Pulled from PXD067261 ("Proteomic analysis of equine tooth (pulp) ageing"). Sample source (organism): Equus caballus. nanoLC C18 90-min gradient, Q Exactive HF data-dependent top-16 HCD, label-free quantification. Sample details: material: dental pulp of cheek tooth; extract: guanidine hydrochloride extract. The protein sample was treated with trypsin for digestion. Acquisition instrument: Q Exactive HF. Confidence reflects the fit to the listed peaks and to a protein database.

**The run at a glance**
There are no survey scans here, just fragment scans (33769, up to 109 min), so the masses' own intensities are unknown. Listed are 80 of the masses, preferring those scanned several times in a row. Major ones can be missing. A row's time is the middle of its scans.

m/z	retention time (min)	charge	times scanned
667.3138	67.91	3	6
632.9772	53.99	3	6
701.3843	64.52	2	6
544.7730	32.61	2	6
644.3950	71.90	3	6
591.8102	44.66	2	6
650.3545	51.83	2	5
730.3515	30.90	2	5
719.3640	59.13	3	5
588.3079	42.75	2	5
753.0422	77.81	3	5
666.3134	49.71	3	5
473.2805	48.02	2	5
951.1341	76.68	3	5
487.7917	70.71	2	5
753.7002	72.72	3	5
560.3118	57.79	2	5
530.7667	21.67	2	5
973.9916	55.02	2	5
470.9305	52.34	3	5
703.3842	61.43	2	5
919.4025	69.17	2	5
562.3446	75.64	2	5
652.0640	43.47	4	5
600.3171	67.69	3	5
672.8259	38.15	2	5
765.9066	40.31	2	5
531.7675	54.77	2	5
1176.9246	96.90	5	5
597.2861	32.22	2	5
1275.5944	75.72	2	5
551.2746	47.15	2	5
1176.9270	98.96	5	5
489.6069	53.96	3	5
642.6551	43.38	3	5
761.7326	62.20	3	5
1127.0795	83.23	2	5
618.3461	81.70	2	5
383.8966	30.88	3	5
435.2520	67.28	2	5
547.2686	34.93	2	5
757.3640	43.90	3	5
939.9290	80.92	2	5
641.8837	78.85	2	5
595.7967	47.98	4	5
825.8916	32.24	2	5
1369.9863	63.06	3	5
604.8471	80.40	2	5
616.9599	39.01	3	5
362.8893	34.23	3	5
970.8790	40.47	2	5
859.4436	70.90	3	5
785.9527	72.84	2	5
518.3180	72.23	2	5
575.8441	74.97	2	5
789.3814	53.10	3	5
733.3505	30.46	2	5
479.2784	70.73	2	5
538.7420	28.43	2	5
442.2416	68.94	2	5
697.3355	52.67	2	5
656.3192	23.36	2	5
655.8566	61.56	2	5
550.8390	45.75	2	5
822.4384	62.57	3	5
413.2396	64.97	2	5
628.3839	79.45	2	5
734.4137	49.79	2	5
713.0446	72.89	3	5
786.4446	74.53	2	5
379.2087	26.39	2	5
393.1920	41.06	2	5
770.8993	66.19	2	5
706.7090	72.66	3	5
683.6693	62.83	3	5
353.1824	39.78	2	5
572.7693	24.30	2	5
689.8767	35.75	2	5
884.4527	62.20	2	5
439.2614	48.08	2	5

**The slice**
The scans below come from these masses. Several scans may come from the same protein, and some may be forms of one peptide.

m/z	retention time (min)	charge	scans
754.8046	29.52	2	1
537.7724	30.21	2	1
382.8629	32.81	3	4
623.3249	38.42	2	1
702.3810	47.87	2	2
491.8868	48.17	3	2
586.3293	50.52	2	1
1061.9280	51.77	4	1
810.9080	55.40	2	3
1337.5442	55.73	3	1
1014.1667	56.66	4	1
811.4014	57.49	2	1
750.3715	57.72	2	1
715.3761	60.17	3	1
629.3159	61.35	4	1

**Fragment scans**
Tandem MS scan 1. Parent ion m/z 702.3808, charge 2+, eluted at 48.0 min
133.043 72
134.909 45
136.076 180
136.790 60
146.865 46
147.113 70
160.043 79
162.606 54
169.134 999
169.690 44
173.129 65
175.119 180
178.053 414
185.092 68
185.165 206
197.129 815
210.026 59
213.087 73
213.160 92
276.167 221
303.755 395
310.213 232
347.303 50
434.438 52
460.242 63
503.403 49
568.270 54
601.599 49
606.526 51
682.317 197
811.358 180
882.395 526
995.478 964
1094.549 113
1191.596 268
Putative peptide: LVPVLAENYETR 99%
From: Serotransferrin (TF, P27425)
Peak identities: 136.076 [immonium Y], 169.134 [internal VP-CO], 175.119 [y1], 185.165 [a2], 197.129 [internal VP], 213.160 [b2], 276.167 [y2], 310.213 [b3], 568.270 [y4], 682.317 [y5], 811.358 [y6], 882.395 [y7], 995.478 [y8], 1094.549 [y9], 1191.596 [y10]

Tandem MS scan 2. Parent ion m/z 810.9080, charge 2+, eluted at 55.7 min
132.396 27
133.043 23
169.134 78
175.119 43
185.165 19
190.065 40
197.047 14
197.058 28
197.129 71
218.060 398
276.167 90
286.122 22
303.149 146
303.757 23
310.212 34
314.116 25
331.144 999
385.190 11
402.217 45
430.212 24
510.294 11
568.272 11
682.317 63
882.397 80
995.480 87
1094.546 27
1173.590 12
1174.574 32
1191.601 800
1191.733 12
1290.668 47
Relative to scan 1, this peptide measures about 217.05 Da heavier. Shared peaks include scan 1's y1, y2, y4, y5, y7, y8, y9 and y10. Shifted by that mass: that scan's b2 to 430.212 (b4 here).
Putative peptide: C(cam)GLVPVLAENYETR 99%
From: Serotransferrin (TF, P27425)
Peak identities: 133.043 [a1], 169.134 [internal VP-CO], 175.119 [y1], 190.065 [a2], 197.129 [internal VP], 218.060 [b2], 276.167 [y2], 303.149 [a3], 310.212 [internal LVP], 331.144 [b3], 402.217 [a4], 430.212 [b4], 510.294 [internal PVLAE], 568.272 [y4], 682.317 [y5], 882.397 [y7], 995.480 [y8], 1094.546 [y9], 1173.590 [y10-H2O], 1174.574 [y10-NH3], 1191.601 [y10], 1290.668 [y11]

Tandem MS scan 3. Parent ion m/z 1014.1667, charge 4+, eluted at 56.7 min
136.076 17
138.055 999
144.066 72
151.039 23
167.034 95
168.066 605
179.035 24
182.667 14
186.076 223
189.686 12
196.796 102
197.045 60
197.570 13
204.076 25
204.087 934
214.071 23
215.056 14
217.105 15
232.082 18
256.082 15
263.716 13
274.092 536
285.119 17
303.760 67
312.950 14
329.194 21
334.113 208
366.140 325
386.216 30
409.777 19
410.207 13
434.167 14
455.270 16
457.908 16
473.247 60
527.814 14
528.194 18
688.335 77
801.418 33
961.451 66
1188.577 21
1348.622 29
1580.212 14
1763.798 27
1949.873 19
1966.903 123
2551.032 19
Putative peptide: NSTLC(cam)NLC(cam)IGSASGPGR plus an N-glycan near 2288 Da; its composition is open, taking the precursor as the M+2 isotope peak 90%
From: Serotransferrin (TF, P27425)
Peak identities: 138.055 [HexNAc fragment], 144.066 [HexNAc fragment], 168.066 [HexNAc-2H2O], 186.076 [HexNAc-H2O], 204.087 [HexNAc], 274.092 [NeuAc-H2O], 285.119 [b3-H2O], 329.194 [y3], 366.140 [HexHexNAc], 386.216 [y4], 473.247 [y5], 528.194 [Hex2HexNAc], 688.335 [y8], 801.418 [y9], 961.451 [y10], 1188.577 [y12], 1348.622 [y13], 1763.798 [Y0], 1966.903 [Y1]

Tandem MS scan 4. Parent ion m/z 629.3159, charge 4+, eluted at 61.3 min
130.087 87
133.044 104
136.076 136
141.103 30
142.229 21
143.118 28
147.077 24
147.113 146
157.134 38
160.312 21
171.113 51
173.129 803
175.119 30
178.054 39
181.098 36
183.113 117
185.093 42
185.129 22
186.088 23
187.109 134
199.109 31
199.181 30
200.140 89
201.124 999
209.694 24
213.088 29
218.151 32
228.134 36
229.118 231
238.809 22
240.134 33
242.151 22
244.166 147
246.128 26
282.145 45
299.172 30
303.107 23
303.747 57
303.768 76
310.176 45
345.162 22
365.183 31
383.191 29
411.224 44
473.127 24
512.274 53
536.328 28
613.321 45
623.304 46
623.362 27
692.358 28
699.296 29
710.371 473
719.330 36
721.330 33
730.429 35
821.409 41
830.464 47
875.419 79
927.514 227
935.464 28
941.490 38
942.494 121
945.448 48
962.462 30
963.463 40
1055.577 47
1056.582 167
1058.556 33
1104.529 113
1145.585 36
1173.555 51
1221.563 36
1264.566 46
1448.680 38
Putative peptide: DLLFRDDTQC(cam)LANLQPTTTYK selected as M+1 98%
From: Serotransferrin (TF, P27425)
Peak identities: 130.087 [y1-NH3], 133.044 [immonium C(cam)], 136.076 [immonium Y], 147.077 [y2-NH3++], 147.113 [y1], 157.134 [internal LA-CO], 171.113 [internal PT-CO], 181.098 [internal PT-H2O], 185.129 [internal LA], 186.088 [internal AN], 199.109 [internal PT], 200.140 [internal NL-CO], 201.124 [a2], 228.134 [internal NL], 229.118 [b2], 242.151 [internal LQ], 299.172 [internal LAN], 310.176 [y2], 345.162 [internal C(cam)LA], 411.224 [y3], 512.274 [y4], 613.321 [y5], 692.358 [y6-H2O], 710.371 [y6], 821.409 [y7-NH3], 875.419 [b7], 1104.529 [b9], 1264.566 [b10], 1448.680 [b12]

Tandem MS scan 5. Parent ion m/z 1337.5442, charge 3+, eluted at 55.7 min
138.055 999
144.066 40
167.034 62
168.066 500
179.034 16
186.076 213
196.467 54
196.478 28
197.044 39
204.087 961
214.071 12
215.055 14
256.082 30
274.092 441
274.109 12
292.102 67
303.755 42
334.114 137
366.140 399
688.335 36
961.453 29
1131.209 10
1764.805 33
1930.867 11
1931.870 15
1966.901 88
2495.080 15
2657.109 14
Putative peptide: no peptide assigned

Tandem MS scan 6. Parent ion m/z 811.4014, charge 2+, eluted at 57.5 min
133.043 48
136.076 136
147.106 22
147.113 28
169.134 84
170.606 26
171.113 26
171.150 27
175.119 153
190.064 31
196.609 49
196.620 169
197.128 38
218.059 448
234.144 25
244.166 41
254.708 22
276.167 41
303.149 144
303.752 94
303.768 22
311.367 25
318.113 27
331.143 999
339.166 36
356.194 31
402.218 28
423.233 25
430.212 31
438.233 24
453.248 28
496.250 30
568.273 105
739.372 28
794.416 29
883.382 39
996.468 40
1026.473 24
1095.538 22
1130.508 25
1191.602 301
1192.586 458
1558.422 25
Against scan 2, the neutral mass is about 0.99 Da heavier. Recurring here: scan 2's b2, b3, b4, y1, y2 and y4. Moved by the same mass: scan 2's y7 to 883.382, y8 to 996.468, y9 to 1095.538, y10 to 1192.586.
Putative peptide: C(cam)GLVPVLAEN(deam)YETR 90%
From: Serotransferrin (TF, P27425)
Peak identities: 133.043 [a1], 136.076 [immonium Y], 169.134 [internal VP-CO], 171.113 [internal GL], 175.119 [y1], 190.064 [a2], 197.128 [internal VP], 218.059 [b2], 276.167 [y2], 303.149 [a3], 331.143 [b3], 402.218 [a4], 430.212 [b4], 568.273 [y4], 883.382 [y7], 996.468 [y8], 1095.538 [y9], 1192.586 [y10]

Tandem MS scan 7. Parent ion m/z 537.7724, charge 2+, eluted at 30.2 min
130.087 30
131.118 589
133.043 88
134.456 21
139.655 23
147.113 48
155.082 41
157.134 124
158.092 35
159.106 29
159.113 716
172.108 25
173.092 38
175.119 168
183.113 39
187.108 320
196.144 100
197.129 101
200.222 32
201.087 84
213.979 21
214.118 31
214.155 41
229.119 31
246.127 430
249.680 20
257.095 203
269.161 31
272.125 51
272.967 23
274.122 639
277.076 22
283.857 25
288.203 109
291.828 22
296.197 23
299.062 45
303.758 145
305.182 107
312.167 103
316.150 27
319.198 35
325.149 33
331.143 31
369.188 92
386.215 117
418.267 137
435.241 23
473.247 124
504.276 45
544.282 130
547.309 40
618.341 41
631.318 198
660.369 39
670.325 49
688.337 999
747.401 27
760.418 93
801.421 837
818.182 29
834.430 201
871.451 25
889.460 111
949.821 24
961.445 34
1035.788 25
Putative peptide: LC(cam)IGSASGPGR 99%
From: Serotransferrin (TF, P27425)
Peak identities: 133.043 [immonium C(cam)], 155.082 [internal GP], 158.092 [y1-NH3], 175.119 [y1], 246.127 [a2], 274.122 [b2], 312.167 [y3-NH3], 331.143 [internal C(cam)IG], 369.188 [y4-NH3], 386.215 [y4], 473.247 [y5], 544.282 [y6], 631.318 [y7], 670.325 [y8-H2O], 688.337 [y8], 801.421 [y9], 961.445 [y10]

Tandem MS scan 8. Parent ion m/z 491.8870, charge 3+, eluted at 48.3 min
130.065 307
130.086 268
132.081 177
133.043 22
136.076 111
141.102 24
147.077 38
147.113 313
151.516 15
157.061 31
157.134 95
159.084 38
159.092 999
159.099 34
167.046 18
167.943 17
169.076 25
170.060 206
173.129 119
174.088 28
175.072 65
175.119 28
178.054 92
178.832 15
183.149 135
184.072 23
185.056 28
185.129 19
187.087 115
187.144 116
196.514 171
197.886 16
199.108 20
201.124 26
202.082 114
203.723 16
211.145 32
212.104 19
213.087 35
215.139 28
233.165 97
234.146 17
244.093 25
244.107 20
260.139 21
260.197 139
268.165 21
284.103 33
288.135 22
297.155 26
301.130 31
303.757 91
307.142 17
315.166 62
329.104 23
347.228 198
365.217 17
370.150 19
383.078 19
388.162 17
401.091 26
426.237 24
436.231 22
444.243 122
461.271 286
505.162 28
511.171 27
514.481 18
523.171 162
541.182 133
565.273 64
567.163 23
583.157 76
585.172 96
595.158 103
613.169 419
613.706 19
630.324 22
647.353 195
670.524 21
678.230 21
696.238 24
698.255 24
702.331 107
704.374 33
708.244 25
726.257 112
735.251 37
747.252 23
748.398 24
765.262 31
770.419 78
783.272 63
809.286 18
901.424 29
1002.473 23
Putative peptide: SSSDPDLTWNSLK + an aluminium ion in place of three protons (+23.958 Da) (site open) 90%
From: Serotransferrin (TF, P27425)
Peak identities: 130.086 [y1-NH3], 147.077 [a2], 147.113 [y1], 157.061 [b2-H2O], 159.092 [immonium W], 173.129 [internal SL-CO], 174.088 [internal NS-CO], 175.072 [b2], 184.072 [internal NS-H2O], 187.144 [internal LT-CO], 201.124 [internal SL], 202.082 [internal NS], 213.087 [internal PD], 215.139 [internal LT], 244.093 [b3-H2O], 260.139 [internal TW-CO], 260.197 [y2], 288.135 [internal TW], 297.155 [internal NSL-H2O], 301.130 [internal WN], 315.166 [internal NSL], 347.228 [y3], 370.150 [internal WNS-H2O], 383.078 [b4-H2O], 388.162 [internal WNS], 401.091 [b4], 444.243 [y4-NH3], 461.271 [y4], 585.172 [a6], 595.158 [b6-H2O], 613.169 [b6], 630.324 [y5-NH3], 647.353 [y5], 698.255 [a7], 708.244 [b7-H2O], 726.257 [b7], 748.398 [y6], 809.286 [b8-H2O]

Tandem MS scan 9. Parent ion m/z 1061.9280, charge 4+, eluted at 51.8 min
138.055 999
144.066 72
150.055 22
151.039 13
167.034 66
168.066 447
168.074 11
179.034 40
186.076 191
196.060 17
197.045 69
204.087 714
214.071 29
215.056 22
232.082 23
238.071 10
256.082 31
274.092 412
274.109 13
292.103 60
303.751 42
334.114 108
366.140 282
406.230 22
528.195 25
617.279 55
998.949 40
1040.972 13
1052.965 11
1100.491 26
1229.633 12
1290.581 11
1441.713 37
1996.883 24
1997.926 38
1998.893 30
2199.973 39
Putative peptide: no reliable match

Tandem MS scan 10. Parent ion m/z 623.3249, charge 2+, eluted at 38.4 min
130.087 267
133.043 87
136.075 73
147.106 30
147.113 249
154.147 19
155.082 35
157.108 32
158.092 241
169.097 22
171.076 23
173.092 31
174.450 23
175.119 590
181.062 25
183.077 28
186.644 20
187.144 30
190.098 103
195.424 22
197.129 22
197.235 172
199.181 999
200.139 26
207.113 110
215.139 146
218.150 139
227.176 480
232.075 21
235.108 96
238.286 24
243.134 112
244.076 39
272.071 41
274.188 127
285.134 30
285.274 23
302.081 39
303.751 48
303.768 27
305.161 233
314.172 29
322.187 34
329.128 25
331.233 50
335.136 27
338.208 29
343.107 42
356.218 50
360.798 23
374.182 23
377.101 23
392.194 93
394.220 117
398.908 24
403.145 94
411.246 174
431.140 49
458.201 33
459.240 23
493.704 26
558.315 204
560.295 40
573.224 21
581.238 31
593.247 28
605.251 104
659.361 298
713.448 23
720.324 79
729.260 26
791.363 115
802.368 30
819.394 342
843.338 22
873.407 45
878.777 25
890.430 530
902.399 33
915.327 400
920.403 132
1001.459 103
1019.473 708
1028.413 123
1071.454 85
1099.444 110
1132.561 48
Putative peptide: LLEAC(cam)TFHRV 99%
From: Serotransferrin (TF, P27425)
Peak identities: 133.043 [immonium C(cam)], 199.181 [a2], 215.139 [internal LE-CO], 227.176 [b2], 232.075 [internal AC(cam)], 243.134 [internal LE], 274.188 [y2], 285.134 [internal FH], 314.172 [internal LEA], 338.208 [b3-H2O], 356.218 [b3], 394.220 [y3-NH3], 411.246 [y3], 558.315 [y4], 659.361 [y5], 802.368 [y6-NH3], 819.394 [y6], 873.407 [y7-NH3], 890.430 [y7], 1001.459 [y8-H2O], 1019.473 [y8], 1132.561 [y9]

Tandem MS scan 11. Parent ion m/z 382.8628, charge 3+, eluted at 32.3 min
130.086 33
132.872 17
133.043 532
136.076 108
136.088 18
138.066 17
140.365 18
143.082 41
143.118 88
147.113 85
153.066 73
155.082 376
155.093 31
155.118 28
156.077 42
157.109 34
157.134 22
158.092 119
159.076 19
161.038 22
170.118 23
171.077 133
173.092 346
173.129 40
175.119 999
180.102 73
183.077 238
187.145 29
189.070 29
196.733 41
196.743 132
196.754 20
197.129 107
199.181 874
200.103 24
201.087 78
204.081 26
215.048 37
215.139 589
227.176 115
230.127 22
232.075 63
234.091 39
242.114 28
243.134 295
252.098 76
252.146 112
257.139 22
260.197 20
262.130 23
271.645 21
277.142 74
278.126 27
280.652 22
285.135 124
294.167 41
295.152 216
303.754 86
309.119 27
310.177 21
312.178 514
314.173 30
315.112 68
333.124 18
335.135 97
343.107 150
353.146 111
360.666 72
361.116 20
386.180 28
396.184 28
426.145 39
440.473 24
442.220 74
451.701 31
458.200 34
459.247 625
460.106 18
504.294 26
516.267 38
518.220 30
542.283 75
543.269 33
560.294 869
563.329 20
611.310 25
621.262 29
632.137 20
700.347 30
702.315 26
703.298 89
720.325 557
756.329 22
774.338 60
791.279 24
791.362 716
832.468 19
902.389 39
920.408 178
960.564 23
Compared with scan 10, this peptide measures about 99.07 Da lighter. The peaks in common include scan 10's b2. Shifted by that mass: that scan's y2 to 175.119 (y1 here), y3 to 312.178 (y2 here), y4 to 459.247 (y3 here), y5 to 560.294 (y4 here), y6 to 720.325 (y5 here).
Putative peptide: LLEAC(cam)TFHR 99%
From: Serotransferrin (TF, P27425)
Peak identities: 133.043 [immonium C(cam)], 157.109 [y1-H2O], 158.092 [y1-NH3], 173.092 [internal EA-CO], 175.119 [y1], 183.077 [internal EA-H2O], 199.181 [a2], 201.087 [internal EA], 204.081 [internal AC(cam)-CO], 215.139 [internal LE-CO], 227.176 [b2], 230.127 [y3++], 232.075 [internal AC(cam)], 243.134 [internal LE], 257.139 [internal FH-CO], 271.645 [y4-H2O++], 280.652 [y4++], 285.135 [internal FH], 294.167 [y2-H2O], 295.152 [y2-NH3], 312.178 [y2], 314.173 [internal LEA], 315.112 [internal AC(cam)T-H2O], 333.124 [internal AC(cam)T], 343.107 [internal EAC(cam)-H2O], 360.666 [y5++], 361.116 [internal EAC(cam)], 386.180 [internal TFH], 396.184 [y6++], 442.220 [y3-NH3], 451.701 [y7-H2O++], 459.247 [y3], 542.283 [y4-H2O], 543.269 [y4-NH3], 560.294 [y4], 702.315 [y5-H2O], 703.298 [y5-NH3], 720.325 [y5], 774.338 [y6-NH3], 791.362 [y6], 902.389 [y7-H2O], 920.408 [y7]

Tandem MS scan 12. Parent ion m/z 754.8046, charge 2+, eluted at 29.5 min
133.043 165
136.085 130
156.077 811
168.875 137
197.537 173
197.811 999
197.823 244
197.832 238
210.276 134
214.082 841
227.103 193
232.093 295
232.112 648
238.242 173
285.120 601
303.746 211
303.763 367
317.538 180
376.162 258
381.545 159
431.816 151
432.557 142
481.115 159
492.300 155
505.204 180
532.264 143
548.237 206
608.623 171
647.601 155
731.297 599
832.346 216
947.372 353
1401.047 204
Putative peptide: SGSAC(cam)VDTPEEGYH 99%
From: Serotransferrin (TF, P27425)
Peak identities: 133.043 [immonium C(cam)], 156.077 [y1], 214.082 [b3-H2O], 227.103 [internal PE], 232.093 [b3], 285.120 [b4-H2O], 376.162 [y3], 505.204 [y4], 731.297 [y6], 832.346 [y7], 947.372 [y8]

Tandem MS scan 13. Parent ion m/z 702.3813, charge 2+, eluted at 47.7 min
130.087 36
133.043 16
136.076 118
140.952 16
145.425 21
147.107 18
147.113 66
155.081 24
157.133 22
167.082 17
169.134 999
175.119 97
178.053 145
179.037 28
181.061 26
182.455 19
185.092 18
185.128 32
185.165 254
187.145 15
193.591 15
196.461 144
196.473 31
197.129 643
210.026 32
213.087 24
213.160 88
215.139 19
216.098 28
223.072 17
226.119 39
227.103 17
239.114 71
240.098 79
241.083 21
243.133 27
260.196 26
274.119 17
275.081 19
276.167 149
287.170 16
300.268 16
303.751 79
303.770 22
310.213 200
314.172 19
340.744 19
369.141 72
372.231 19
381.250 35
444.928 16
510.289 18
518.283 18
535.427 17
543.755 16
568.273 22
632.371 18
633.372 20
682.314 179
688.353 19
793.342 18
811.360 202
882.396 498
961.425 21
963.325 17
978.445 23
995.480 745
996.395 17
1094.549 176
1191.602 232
Same precursor as scan 1 and at about the same time. Shared peaks include scan 1's y2, y4, y5, y6, y7, y8, y9 and y10.
Putative peptide: LVPVLAENYETR 99%
From: Serotransferrin (TF, P27425)
Peak identities: 136.076 [immonium Y], 157.133 [internal LA-CO], 169.134 [internal VP-CO], 175.119 [y1], 185.128 [internal LA], 185.165 [a2], 197.129 [internal VP], 213.160 [b2], 276.167 [y2], 310.213 [b3], 314.172 [internal LAE], 381.250 [internal PVLA], 568.273 [y4], 682.314 [y5], 793.342 [y6-H2O], 811.360 [y6], 882.396 [y7], 978.445 [y8-NH3], 995.480 [y8], 1094.549 [y9], 1191.602 [y10]

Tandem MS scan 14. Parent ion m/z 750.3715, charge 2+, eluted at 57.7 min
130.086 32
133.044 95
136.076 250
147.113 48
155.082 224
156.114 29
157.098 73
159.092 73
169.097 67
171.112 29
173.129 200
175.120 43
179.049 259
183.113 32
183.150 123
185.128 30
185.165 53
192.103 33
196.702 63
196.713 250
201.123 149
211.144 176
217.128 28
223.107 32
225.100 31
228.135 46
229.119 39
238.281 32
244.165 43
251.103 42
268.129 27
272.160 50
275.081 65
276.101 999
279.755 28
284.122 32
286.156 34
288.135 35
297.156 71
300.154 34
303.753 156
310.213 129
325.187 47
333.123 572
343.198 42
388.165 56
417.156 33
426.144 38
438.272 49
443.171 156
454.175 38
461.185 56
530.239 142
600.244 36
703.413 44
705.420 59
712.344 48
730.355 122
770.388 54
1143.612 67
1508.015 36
Putative peptide: TVAAC(cam)NLPIVQGPC(cam) 99%
From: Protein AMBP (AMBP, A0A5F5PEG5)
Peak identities: 133.044 [immonium C(cam)], 155.082 [internal GP], 171.112 [internal VA], 173.129 [a2], 179.049 [y1], 183.113 [b2-H2O], 183.150 [internal LP-CO], 201.123 [b2], 211.144 [internal LP], 228.135 [internal NL], 244.165 [a3], 272.160 [b3], 275.081 [internal C(cam)N], 276.101 [y2], 310.213 [internal PIV], 325.187 [b4-H2O], 333.123 [y3], 343.198 [b4], 388.165 [internal C(cam)NL], 417.156 [internal AAC(cam)N], 438.272 [internal NLPI], 443.171 [y4-H2O], 461.185 [y4], 600.244 [b6-NH3], 712.344 [b7-H2O], 730.355 [b7], 770.388 [y7]

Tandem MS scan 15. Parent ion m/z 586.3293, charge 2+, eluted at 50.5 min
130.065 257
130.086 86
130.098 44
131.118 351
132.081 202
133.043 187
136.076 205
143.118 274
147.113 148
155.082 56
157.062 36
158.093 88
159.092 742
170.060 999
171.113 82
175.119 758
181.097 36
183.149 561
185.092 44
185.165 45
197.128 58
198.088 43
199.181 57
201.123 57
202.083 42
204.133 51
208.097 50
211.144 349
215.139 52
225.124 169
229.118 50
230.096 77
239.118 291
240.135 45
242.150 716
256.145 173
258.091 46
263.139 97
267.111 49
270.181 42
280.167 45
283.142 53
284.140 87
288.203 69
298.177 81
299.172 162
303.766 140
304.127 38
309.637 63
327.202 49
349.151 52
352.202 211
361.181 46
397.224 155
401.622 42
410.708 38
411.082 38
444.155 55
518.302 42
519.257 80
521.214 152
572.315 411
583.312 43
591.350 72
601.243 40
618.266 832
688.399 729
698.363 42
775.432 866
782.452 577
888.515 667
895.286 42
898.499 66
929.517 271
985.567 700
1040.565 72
Putative peptide: WPLSPTTTLR 99%
From: Peptidyl arginine deiminase 2 (PADI2, F6ZCA4)
Peak identities: 158.093 [y1-NH3], 159.092 [immonium W], 175.119 [y1], 256.145 [a2], 280.167 [internal PLS-H2O], 284.140 [b2], 288.203 [y2], 298.177 [internal PLS], 397.224 [b3], 591.350 [y5], 688.399 [y6], 775.432 [y7], 888.515 [y8], 985.567 [y9]
Probably co-isolated: AVSNFFAGSC(cam)VPC(cam)ADR, charge 3, m/z 586.60; its peaks: 171.113 [b2], 361.181 [y3], 519.257 [b5], 521.214 [y4], 618.266 [y5]

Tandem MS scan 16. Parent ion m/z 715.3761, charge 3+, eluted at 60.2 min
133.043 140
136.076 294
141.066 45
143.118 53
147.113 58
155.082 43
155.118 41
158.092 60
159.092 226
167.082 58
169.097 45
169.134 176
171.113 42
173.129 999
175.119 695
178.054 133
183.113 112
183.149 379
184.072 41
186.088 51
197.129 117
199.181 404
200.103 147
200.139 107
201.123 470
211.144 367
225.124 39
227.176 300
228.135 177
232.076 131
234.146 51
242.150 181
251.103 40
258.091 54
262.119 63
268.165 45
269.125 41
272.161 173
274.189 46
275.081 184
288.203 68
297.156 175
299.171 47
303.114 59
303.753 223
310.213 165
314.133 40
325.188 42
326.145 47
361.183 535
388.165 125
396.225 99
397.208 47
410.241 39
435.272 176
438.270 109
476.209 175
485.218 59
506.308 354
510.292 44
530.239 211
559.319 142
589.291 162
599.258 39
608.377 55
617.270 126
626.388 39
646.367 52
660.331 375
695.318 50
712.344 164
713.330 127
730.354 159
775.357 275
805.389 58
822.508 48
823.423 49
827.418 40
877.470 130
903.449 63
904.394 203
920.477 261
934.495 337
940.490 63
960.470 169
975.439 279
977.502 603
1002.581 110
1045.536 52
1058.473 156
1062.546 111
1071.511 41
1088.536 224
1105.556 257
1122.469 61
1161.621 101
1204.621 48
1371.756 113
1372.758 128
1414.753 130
Compared with scan 14, the neutral mass is about 644.38 Da heavier. Recurring here: that scan's b2, b3 and b7. Shifted by that mass: that scan's y1 to 823.423 (y6 here), y2 to 920.477 (y7 here), y3 to 977.502 (y8 here), y4 to 1105.556 (y9 here), y7 to 1414.753 (y12 here).
Putative peptide: TVAAC(cam)NLPIVQGPC(cam)R(cit)AFIR 90%
From: Protein AMBP (AMBP, A0A5F5PEG5)
Peak identities: 133.043 [immonium C(cam)], 158.092 [y1-NH3], 173.129 [a2], 175.119 [y1], 183.113 [b2-H2O], 201.123 [b2], 242.150 [internal VAA], 272.161 [b3], 288.203 [y2], 303.114 [internal AAC(cam)], 310.213 [internal PIV], 325.188 [b4-H2O], 388.165 [internal C(cam)NL], 435.272 [y3], 438.270 [internal NLPI], 485.218 [b5-H2O], 506.308 [y4], 599.258 [b6-H2O], 617.270 [b6], 646.367 [y5-NH3], 712.344 [b7-H2O], 713.330 [b7-NH3], 730.354 [b7], 823.423 [y6], 903.449 [y7-NH3], 920.477 [y7], 940.490 [b9], 960.470 [y8-NH3], 977.502 [y8], 1088.536 [y9-NH3], 1105.556 [y9], 1204.621 [y10], 1414.753 [y12]

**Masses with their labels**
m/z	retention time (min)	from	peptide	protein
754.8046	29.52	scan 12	SGSAC(cam)VDTPEEGYH	TF
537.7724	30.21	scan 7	LC(cam)IGSASGPGR	TF
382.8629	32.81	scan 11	LLEAC(cam)TFHR	TF
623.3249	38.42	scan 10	LLEAC(cam)TFHRV	TF
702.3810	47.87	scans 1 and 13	LVPVLAENYETR	TF
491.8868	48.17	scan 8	SSSDPDLTWNSLK, carrying an aluminium ion in place of three protons (+23.958 Da) at an undetermined site	TF
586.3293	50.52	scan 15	WPLSPTTTLR	PADI2
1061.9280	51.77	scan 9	unassigned	-
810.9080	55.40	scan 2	C(cam)GLVPVLAENYETR	TF
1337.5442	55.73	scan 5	unassigned	-
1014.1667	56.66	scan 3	NSTLC(cam)NLC(cam)IGSASGPGR with an N-glycan of about 2288 Da, composition not settled, taking the precursor as the M+2 isotope peak	TF
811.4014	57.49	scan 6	C(cam)GLVPVLAEN(deam)YETR	TF
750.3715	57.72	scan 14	TVAAC(cam)NLPIVQGPC(cam)	AMBP
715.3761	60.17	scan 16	TVAAC(cam)NLPIVQGPC(cam)R(cit)AFIR	AMBP
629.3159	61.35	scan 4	DLLFRDDTQC(cam)LANLQPTTTYK selected as M+1	TF

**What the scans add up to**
- Scans 1, 2, 3, 4, 6, 7, 8, 10, 11, 12 and 13: 9 peptides of Serotransferrin (TF, P27425). These scans cover residues 423-450, 457-469, 515-531, 655-675 and 697-706 of its 706 residues.
- Scans 14 and 16: 2 peptides of Protein AMBP (AMBP, A0A5F5PEG5). These scans cover residues 283-301 of its 352 residues.